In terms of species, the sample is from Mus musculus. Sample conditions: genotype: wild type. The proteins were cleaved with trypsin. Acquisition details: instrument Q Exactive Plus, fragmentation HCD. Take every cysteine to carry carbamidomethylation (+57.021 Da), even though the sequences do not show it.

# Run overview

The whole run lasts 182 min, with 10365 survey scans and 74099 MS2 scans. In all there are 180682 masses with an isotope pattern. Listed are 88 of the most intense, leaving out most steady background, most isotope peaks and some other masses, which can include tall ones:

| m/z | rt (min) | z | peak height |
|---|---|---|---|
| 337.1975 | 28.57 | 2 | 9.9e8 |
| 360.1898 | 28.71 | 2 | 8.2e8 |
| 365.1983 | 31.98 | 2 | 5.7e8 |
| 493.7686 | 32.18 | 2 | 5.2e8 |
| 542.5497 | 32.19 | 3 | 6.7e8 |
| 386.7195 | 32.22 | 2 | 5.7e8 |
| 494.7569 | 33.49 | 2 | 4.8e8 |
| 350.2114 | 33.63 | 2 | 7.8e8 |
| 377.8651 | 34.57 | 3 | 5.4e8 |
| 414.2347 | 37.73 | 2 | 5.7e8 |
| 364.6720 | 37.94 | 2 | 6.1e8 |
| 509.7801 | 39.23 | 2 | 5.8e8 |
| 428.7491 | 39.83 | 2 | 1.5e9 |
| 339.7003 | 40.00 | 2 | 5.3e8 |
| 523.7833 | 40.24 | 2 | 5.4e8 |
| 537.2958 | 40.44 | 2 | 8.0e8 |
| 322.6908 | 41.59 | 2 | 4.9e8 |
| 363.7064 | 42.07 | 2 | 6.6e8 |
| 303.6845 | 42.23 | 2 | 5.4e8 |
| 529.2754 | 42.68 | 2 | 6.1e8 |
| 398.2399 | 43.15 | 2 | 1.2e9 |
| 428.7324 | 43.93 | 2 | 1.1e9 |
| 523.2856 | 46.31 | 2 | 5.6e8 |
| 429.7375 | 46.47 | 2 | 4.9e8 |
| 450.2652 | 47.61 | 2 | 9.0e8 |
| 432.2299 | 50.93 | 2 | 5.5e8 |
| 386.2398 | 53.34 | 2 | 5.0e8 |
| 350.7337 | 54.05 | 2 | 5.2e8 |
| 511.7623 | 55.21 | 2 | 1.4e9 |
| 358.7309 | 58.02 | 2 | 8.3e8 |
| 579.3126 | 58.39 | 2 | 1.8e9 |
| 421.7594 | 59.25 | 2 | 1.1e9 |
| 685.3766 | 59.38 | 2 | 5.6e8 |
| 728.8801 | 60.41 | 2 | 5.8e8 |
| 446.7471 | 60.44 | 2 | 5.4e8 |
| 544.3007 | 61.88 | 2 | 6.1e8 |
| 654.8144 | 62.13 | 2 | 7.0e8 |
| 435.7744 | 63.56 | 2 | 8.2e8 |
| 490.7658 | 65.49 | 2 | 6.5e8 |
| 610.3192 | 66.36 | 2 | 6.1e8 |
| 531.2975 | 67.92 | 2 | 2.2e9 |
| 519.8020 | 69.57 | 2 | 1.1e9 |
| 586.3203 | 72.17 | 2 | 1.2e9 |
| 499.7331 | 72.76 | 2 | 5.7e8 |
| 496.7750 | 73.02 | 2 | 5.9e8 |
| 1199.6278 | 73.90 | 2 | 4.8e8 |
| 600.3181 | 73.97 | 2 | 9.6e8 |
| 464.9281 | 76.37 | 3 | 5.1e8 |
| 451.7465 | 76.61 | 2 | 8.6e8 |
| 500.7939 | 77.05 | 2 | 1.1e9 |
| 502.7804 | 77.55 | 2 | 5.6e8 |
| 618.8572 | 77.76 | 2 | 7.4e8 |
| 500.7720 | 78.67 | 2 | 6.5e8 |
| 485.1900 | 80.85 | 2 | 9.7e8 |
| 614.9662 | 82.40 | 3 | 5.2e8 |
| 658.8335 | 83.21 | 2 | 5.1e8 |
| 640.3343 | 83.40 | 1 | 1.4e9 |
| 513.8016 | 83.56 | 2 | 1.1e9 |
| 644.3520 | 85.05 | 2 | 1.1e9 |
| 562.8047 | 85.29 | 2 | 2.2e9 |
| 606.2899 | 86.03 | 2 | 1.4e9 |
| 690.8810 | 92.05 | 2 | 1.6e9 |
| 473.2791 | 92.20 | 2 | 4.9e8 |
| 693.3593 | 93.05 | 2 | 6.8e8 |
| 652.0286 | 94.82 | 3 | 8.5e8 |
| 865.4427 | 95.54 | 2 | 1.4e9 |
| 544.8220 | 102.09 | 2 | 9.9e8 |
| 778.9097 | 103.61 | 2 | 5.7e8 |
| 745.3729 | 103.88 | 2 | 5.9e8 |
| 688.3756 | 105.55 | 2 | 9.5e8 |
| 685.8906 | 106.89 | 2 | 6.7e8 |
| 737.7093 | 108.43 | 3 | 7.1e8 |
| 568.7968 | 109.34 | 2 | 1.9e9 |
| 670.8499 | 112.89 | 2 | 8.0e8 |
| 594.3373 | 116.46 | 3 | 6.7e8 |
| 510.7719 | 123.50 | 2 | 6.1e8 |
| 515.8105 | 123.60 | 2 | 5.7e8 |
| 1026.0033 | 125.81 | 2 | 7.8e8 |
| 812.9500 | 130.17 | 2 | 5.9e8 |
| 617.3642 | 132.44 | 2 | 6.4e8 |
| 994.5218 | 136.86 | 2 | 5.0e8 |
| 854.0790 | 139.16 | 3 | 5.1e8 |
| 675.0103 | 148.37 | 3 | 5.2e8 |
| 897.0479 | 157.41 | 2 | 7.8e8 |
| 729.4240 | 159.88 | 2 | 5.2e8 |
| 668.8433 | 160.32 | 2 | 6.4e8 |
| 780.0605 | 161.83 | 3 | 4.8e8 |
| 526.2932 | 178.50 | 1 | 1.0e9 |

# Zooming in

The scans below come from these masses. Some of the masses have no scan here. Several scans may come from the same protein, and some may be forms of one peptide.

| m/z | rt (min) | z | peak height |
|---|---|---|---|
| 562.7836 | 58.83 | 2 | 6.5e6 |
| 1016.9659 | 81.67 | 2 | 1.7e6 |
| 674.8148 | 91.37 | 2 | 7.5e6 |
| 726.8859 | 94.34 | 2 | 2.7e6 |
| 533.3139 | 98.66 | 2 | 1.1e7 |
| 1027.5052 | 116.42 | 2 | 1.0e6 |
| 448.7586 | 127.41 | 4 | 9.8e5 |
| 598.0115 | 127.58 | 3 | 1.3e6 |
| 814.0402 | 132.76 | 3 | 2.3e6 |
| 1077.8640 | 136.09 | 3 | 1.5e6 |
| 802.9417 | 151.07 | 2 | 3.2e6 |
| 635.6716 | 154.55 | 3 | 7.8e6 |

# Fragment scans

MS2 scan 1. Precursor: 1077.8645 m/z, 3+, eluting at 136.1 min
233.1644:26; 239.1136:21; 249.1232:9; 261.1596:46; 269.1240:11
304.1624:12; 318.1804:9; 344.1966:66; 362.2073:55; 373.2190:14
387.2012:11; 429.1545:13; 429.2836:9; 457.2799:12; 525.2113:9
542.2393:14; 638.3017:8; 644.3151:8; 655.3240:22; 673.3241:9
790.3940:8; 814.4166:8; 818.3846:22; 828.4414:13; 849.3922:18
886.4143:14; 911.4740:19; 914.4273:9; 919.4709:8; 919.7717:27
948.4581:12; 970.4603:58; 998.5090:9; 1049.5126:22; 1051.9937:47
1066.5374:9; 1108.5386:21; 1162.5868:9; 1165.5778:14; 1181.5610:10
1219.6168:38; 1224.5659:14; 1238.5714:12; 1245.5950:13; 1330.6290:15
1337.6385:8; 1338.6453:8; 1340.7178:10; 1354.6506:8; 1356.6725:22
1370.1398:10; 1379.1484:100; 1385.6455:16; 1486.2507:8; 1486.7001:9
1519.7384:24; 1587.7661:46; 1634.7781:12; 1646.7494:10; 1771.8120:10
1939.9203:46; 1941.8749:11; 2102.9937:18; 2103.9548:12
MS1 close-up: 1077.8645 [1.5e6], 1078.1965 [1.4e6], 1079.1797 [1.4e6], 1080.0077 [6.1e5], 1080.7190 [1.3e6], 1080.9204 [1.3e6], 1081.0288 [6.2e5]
Leading candidate: IFTLPGNCLIYPAHDYHGLTVSTVEEER
How sure: 0.99
Assignments: 233.1644 -> a2, 249.1232 -> internal FT, 261.1596 -> b2, 269.1240 -> internal PGN, 304.1624 -> y2, 344.1966 -> b3-H2O, 362.2073 -> b3, 429.1545 -> internal PGNC, 457.2799 -> b4-H2O, 542.2393 -> internal PGNCL, 655.3240 -> internal PGNCLI, 849.3922 -> y7, 886.4143 -> y15(2+), 948.4581 -> y8, 970.4603 -> y17(2+), 998.5090 -> b9-H2O, 1049.5126 -> y9, 1051.9937 -> y18(2+), 1108.5386 -> y19(2+), 1162.5868 -> y10, 1219.6168 -> y11, 1330.6290 -> y23(2+), 1338.6453 -> y12-H2O, 1356.6725 -> y12, 1370.1398 -> y24-H2O(2+), 1379.1484 -> y24(2+), 1519.7384 -> y13, 1634.7781 -> y14, 1771.8120 -> y15, 1939.9203 -> y17, 2102.9937 -> y18

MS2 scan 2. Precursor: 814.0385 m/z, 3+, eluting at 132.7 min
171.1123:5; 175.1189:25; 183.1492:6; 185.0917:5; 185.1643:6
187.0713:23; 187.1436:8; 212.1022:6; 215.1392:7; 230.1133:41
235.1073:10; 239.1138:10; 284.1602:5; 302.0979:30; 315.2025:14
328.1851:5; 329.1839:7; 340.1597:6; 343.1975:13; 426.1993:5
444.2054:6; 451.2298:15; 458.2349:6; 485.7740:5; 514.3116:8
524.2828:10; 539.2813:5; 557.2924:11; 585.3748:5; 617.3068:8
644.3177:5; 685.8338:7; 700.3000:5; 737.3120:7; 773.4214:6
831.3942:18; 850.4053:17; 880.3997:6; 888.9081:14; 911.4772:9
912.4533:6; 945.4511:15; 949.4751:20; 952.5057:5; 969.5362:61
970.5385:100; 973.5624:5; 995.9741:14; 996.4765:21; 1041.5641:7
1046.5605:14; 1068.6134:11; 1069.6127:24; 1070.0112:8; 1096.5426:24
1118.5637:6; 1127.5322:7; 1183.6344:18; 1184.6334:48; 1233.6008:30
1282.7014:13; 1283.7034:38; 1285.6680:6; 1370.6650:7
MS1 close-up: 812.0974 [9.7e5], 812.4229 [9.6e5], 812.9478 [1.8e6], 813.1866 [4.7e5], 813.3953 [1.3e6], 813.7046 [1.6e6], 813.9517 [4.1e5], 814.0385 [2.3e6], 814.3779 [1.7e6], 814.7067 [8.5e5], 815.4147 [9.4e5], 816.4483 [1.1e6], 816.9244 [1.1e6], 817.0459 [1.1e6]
Leading candidate: DAN[Deamidated]FTLDGYAHHFVLNGDFER at M+1
How sure: 0.90
Assignments: 175.1189 -> y1, 187.0713 -> b2, 302.0979 -> b3, 451.2298 -> y3, 617.3068 -> y10(2+), 685.8338 -> y11(2+), 831.3942 -> y14(2+), 850.4053 -> y7, 880.3997 -> y15-NH3(2+), 888.9081 -> y15(2+), 945.4511 -> y16(2+), 949.4751 -> y8, 995.9741 -> y17(2+), 996.4765 -> y17(2+)+i, 1096.5426 -> y9, 1233.6008 -> y10, 1370.6650 -> y11

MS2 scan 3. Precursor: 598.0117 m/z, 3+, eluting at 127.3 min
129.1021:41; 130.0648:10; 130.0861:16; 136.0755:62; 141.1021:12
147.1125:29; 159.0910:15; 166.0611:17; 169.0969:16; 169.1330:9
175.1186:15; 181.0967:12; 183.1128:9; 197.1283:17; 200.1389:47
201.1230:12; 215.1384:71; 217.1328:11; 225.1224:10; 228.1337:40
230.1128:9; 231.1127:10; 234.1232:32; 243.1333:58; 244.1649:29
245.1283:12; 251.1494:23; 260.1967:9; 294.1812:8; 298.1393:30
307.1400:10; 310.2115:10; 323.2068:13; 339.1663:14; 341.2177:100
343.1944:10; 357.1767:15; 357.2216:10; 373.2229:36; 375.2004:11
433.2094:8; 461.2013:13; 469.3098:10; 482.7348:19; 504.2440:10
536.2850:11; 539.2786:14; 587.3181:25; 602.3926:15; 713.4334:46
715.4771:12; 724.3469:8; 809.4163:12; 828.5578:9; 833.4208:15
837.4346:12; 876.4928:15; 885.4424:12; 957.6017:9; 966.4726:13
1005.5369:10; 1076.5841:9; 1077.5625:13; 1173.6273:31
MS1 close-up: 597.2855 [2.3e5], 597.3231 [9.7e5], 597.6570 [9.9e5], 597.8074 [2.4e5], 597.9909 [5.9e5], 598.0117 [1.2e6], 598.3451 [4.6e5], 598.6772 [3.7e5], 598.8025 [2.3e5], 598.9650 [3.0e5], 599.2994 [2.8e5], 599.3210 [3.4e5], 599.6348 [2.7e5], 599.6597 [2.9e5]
Leading candidate: IHFQHTAELITQLIK
How sure: 0.99
Assignments: 129.1021 -> y1-H2O, 130.0861 -> y1-NH3, 147.1125 -> y1, 251.1494 -> b2, 260.1967 -> y2, 482.7348 -> b8(2+), 539.2786 -> b9(2+), 602.3926 -> y5, 715.4771 -> y6, 828.5578 -> y7, 957.6017 -> y8, 1077.5625 -> b9, 1173.6273 -> b10-NH3
Apparently also in the isolation window: IEINFPAEYPFKPPK, charge 3, m/z 597.32; its peaks: 243.1333 -> b2, 244.1649 -> y2, 341.2177 -> y3, 713.4334 -> y6, 1005.5369 -> y8, 1076.5841 -> y9

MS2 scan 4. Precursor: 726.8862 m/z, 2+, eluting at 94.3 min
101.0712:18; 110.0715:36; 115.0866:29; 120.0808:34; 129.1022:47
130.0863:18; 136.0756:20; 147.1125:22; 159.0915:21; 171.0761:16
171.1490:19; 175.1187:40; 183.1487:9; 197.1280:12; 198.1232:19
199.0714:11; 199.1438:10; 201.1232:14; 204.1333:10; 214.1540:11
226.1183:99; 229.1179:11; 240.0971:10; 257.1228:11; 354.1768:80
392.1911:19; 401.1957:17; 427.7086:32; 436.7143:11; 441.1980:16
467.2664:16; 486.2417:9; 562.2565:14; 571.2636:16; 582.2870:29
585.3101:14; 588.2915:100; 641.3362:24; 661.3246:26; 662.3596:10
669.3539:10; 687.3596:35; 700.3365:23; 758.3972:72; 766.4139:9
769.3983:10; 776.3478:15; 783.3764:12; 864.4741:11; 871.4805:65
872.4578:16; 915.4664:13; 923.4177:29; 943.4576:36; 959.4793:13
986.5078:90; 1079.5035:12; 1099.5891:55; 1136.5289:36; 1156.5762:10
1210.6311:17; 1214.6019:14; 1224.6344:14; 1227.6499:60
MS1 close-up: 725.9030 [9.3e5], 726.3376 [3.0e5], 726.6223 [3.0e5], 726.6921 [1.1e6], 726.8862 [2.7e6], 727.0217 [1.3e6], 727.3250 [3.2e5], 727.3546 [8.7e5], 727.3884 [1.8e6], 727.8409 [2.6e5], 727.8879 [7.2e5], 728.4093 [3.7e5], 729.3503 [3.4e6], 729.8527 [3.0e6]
Leading candidate: PQQIDIAVPANMR
How sure: 0.99
Assignments: 101.0712 -> imm Q, 175.1187 -> y1, 197.1280 -> internal VP, 198.1232 -> a2, 201.1232 -> internal ID-CO, 226.1183 -> b2, 229.1179 -> internal ID, 257.1228 -> internal QQ, 354.1768 -> b3, 571.2636 -> y5-NH3, 582.2870 -> b5, 588.2915 -> y5, 669.3539 -> y12-H2O(2+), 687.3596 -> y6, 758.3972 -> y7, 766.4139 -> b7, 871.4805 -> y8, 986.5078 -> y9, 1099.5891 -> y10, 1210.6311 -> y11-NH3, 1227.6499 -> y11

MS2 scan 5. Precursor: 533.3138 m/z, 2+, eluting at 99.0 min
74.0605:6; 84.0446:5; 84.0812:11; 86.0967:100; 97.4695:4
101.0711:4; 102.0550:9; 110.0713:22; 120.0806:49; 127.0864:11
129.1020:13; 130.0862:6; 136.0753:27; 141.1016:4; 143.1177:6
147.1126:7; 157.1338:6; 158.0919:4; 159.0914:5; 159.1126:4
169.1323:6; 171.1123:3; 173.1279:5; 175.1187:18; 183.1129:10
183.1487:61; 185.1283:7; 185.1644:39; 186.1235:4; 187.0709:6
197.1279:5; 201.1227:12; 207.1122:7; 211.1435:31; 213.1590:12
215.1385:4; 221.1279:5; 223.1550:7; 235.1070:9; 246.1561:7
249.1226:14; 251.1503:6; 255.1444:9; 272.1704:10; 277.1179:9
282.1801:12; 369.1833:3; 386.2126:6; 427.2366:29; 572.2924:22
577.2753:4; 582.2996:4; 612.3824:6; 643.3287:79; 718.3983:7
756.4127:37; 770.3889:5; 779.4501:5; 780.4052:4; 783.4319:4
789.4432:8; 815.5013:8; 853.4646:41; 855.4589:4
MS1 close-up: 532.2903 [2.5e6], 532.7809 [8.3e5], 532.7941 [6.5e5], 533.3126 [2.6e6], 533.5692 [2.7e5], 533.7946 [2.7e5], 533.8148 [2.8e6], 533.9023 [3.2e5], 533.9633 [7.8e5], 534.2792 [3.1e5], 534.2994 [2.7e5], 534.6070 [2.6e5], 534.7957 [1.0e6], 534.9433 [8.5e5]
Leading candidate: IVPLAWNPR
How sure: 0.99
Assignments: 86.0967 -> imm L/I, 157.1338 -> internal LA-CO, 158.0919 -> y1-NH3, 159.0914 -> imm W, 169.1323 -> internal VP-CO, 175.1187 -> y1, 183.1487 -> internal PL-CO, 185.1283 -> internal LA, 185.1644 -> a2, 197.1279 -> internal VP, 211.1435 -> internal PL, 213.1590 -> b2, 255.1444 -> y2-NH3, 272.1704 -> y2, 282.1801 -> internal PLA, 369.1833 -> y3-NH3, 386.2126 -> y3, 427.2366 -> y7(2+), 572.2924 -> y4, 582.2996 -> internal PLAWN, 643.3287 -> y5, 756.4127 -> y6, 853.4646 -> y7

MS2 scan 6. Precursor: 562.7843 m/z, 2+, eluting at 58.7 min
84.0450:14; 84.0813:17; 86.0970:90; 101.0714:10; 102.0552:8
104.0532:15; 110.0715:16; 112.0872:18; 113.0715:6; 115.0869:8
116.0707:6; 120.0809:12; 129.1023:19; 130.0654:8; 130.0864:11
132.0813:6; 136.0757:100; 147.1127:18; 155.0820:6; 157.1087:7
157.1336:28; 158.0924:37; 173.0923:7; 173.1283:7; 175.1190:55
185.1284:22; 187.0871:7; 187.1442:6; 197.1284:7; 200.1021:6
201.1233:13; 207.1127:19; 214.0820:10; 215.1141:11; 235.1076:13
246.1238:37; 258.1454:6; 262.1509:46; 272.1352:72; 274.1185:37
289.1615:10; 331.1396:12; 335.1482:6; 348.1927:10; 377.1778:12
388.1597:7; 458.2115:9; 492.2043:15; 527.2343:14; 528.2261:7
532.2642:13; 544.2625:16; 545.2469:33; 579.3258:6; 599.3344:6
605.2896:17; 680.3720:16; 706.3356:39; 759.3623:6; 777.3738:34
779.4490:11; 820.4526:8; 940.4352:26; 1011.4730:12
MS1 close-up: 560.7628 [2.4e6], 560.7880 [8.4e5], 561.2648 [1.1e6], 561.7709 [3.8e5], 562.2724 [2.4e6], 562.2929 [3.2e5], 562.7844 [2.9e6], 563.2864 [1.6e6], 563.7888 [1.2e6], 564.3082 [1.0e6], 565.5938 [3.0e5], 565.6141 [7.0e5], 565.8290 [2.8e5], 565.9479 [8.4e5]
Leading candidate: LAYATIN[Deamidated]DSR
How sure: 0.99
Assignments: 86.0970 -> imm L/I, 112.0872 -> imm R-NH3, 136.0757 -> imm Y, 155.0820 -> internal AT-H2O, 157.1087 -> y1-H2O, 157.1336 -> a2, 158.0924 -> y1-NH3, 173.0923 -> internal AT, 175.1190 -> y1, 185.1284 -> b2, 207.1127 -> internal AY-CO, 235.1076 -> internal AY, 262.1509 -> y2, 348.1927 -> b3, 377.1778 -> y3, 492.2043 -> y4, 605.2896 -> y5, 706.3356 -> y6, 759.3623 -> y7-H2O, 777.3738 -> y7, 940.4352 -> y8, 1011.4730 -> y9

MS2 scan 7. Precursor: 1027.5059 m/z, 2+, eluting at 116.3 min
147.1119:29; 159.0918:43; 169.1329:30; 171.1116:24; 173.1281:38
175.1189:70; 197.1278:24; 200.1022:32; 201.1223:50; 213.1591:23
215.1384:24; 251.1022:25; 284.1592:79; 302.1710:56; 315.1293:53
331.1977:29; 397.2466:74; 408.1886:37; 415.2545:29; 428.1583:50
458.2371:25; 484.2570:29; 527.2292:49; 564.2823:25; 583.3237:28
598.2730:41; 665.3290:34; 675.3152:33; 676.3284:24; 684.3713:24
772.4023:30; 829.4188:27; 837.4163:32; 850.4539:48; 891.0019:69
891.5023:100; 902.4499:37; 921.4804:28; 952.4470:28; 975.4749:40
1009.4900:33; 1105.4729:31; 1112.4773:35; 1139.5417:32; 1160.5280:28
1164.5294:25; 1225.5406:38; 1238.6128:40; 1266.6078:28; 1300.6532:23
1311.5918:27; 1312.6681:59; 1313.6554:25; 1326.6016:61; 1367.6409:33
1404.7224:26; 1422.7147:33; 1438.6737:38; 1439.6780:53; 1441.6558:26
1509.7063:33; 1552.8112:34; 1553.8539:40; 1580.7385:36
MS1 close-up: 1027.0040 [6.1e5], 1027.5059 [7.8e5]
Leading candidate: AQN[Deamidated]VSILTLCDATTGVCTK at M+1
How sure: 0.90
Assignments: 147.1119 -> y1, 200.1022 -> b2, 315.1293 -> b3, 408.1886 -> y3, 564.2823 -> y5, 665.3290 -> y6, 837.4163 -> y8, 952.4470 -> y9, 1112.4773 -> y10, 1225.5406 -> y11, 1326.6016 -> y12, 1439.6780 -> y13

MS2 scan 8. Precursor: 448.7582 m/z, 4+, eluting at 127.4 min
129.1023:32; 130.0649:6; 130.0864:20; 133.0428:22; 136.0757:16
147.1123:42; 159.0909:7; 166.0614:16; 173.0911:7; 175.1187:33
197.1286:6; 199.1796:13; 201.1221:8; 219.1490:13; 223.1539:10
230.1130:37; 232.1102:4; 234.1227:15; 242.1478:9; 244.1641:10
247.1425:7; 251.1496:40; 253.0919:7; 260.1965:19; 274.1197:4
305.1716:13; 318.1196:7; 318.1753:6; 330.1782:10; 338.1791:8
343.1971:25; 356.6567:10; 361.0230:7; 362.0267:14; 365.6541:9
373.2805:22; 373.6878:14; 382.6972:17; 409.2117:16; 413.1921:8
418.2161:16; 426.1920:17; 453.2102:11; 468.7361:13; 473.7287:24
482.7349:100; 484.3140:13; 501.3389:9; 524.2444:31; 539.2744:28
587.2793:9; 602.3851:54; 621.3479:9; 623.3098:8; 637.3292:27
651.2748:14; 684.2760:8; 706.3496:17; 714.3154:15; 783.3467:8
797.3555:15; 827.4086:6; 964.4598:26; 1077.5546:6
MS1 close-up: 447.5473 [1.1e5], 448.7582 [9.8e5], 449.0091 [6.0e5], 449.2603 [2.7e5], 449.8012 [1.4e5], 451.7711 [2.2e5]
The same neutral mass as scan 3, at another charge and at about the same time. The peaks in common include that scan's b2, b8(2+), b9, b9(2+), y1, y2 and y5.
Leading candidate: IHFQHTAELITQLIK
How sure: 0.99
Assignments: 129.1023 -> y1-H2O, 130.0864 -> y1-NH3, 147.1123 -> y1, 173.0911 -> internal TA, 223.1539 -> a2, 230.1130 -> internal TQ, 242.1478 -> internal QL, 251.1496 -> b2, 260.1965 -> y2, 343.1971 -> internal ITQ, 373.2805 -> y3, 373.6878 -> b6-H2O(2+), 382.6972 -> b6(2+), 409.2117 -> b7-H2O(2+), 413.1921 -> internal HFQ, 418.2161 -> b7(2+), 473.7287 -> b8-H2O(2+), 482.7349 -> b8(2+), 484.3140 -> y4-NH3, 501.3389 -> y4, 539.2744 -> b9(2+), 602.3851 -> y5, 637.3292 -> b11-H2O(2+), 964.4598 -> b8, 1077.5546 -> b9

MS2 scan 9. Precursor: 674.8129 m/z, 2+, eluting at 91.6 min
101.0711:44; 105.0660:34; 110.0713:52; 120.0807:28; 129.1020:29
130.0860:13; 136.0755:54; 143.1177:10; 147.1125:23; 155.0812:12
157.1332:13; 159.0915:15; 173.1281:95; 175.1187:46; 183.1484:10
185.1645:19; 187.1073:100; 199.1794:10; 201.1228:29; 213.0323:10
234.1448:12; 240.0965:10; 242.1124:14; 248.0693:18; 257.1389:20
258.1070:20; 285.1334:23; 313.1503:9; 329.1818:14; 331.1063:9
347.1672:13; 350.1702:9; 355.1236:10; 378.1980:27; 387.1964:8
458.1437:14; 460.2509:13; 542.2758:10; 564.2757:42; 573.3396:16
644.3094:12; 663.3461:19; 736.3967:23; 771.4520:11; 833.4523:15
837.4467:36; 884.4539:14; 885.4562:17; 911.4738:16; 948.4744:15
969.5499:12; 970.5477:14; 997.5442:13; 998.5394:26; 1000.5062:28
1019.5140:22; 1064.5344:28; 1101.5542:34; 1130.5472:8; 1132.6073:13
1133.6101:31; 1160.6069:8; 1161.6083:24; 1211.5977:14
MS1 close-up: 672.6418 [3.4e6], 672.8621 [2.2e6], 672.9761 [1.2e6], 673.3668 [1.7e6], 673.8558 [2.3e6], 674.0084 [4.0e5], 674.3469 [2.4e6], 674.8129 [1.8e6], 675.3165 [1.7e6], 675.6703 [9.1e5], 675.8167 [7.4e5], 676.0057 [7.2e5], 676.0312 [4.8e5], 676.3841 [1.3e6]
Leading candidate: SCTYTYLLGDR
How sure: 0.99
Assignments: 136.0755 -> imm Y, 175.1187 -> y1, 248.0693 -> b2, 331.1063 -> b3-H2O, 347.1672 -> y3, 460.2509 -> y4, 542.2758 -> y9-H2O(2+), 573.3396 -> y5, 736.3967 -> y6, 837.4467 -> y7, 1000.5062 -> y8, 1101.5542 -> y9

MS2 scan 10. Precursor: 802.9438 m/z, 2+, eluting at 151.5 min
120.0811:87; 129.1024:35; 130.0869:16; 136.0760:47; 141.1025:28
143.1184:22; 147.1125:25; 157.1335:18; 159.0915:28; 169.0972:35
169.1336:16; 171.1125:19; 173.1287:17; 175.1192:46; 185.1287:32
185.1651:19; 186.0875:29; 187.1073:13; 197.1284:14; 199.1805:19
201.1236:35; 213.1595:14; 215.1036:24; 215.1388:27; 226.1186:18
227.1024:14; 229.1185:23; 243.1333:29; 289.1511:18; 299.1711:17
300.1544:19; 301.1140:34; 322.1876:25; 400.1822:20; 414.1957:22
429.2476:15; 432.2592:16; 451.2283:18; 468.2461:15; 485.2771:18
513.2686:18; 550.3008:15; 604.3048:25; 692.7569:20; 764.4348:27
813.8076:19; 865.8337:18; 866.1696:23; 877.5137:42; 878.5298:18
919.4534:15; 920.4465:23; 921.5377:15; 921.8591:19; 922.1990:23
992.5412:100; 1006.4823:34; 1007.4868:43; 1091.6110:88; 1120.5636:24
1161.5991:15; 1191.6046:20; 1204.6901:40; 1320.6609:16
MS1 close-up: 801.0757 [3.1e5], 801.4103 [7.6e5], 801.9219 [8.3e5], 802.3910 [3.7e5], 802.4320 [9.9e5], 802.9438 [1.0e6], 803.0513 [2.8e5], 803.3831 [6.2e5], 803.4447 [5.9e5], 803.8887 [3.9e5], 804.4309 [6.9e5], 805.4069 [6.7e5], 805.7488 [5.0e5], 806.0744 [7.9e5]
Leading candidate: VDGQLVN[Deamidated]LTLVEFR at M+1
How sure: 0.90
Assignments: 120.0811 -> imm F, 175.1192 -> y1, 187.1073 -> a2, 215.1036 -> b2, 299.1711 -> internal GQL, 301.1140 -> internal DGQ, 322.1876 -> y2, 400.1822 -> b4, 414.1957 -> internal DGQL, 451.2283 -> y3, 513.2686 -> b5, 550.3008 -> y4, 764.4348 -> y6, 877.5137 -> y7, 992.5412 -> y8, 1091.6110 -> y9, 1204.6901 -> y10

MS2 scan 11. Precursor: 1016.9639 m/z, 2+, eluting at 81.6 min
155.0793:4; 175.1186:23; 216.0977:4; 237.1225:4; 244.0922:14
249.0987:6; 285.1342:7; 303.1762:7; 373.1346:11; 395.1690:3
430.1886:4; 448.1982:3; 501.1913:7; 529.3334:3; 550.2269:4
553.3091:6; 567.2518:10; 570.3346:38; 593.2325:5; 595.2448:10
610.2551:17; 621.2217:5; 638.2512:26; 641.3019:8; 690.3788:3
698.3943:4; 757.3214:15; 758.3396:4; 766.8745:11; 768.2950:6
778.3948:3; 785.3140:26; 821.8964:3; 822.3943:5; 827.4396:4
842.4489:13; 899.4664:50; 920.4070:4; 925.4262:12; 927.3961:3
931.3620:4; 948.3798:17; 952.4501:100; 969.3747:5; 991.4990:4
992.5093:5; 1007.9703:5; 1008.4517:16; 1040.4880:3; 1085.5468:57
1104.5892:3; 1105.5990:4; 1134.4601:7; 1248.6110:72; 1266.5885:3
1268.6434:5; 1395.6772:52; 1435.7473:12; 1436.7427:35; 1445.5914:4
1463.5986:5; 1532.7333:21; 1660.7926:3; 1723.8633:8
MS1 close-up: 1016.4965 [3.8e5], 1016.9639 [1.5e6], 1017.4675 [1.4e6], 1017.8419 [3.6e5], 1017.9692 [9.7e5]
Leading candidate: NEEQHFYWGGSQPGIQR
How sure: 0.99
Assignments: 155.0793 -> internal PG, 175.1186 -> y1, 216.0977 -> a2, 244.0922 -> b2, 285.1342 -> internal HF, 303.1762 -> y2, 373.1346 -> b3, 395.1690 -> internal EQH, 448.1982 -> internal HFY, 501.1913 -> b4, 553.3091 -> y5-NH3, 570.3346 -> y5, 610.2551 -> a5, 621.2217 -> b5-NH3, 638.2512 -> b5, 698.3943 -> y6, 757.3214 -> a6, 766.8745 -> y13(2+), 768.2950 -> b6-NH3, 785.3140 -> b6, 821.8964 -> y14-H2O(2+), 822.3943 -> y14-NH3(2+), 842.4489 -> y8, 899.4664 -> y9, 931.3620 -> b7-NH3, 948.3798 -> b7, 1008.4517 -> parent-NH3(2+), 1085.5468 -> y10, 1134.4601 -> b8, 1248.6110 -> y11, 1395.6772 -> y12, 1445.5914 -> b12-H2O, 1463.5986 -> b12, 1532.7333 -> y13, 1660.7926 -> y14
Apparently also in the isolation window: VNDEHPAYLASDEITTVR, charge 2, m/z 1015.50; its peaks: 595.2448 -> b5, 991.4990 -> y9, 1104.5892 -> y10, 1435.7473 -> y13

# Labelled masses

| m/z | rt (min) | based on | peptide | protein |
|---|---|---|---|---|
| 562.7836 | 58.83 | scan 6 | LAYATIN[Deamidated]DSR | Dpp6 |
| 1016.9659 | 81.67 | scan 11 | NEEQHFYWGGSQPGIQR | Cntnap1 |
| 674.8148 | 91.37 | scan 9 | SCTYTYLLGDR | Ethe1 |
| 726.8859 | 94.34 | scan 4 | PQQIDIAVPANMR | Ethe1 |
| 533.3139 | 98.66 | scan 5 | IVPLAWNPR | Cntnap1 |
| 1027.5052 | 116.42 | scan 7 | AQN[Deamidated]VSILTLCDATTGVCTK at M+1 | Dpp6 |
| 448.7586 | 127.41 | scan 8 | IHFQHTAELITQLIK | Dpp6 |
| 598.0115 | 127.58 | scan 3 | IHFQHTAELITQLIK | Dpp6 |
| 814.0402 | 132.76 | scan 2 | DAN[Deamidated]FTLDGYAHHFVLNGDFER at M+1 | Cntnap1 |
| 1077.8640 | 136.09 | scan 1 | IFTLPGNCLIYPAHDYHGLTVSTVEEER | Ethe1 |
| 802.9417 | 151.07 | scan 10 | VDGQLVN[Deamidated]LTLVEFR at M+1 | Cntnap1 |
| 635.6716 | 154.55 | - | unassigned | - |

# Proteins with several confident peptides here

- Scans 1, 4 and 9: 3 peptides of Persulfide dioxygenase ETHE1, mitochondrial (Ethe1, Q9DCM0). These scans cover residues 33-43, 182-209 and 234-246 of its 254 residues.
- Scans 2, 5, 10 and 11: 4 peptides of Contactin-associated protein 1 (Cntnap1, O54991). These scans cover residues 149-157, 275-295, 513-526 and 699-715 of its 1385 residues.
- Scans 3, 6, 7 and 8: 3 peptides of A-type potassium channel modulatory protein DPP6 (Dpp6, Q9Z218). These scans cover residues 252-261, 341-359 and 734-748 of its 804 residues.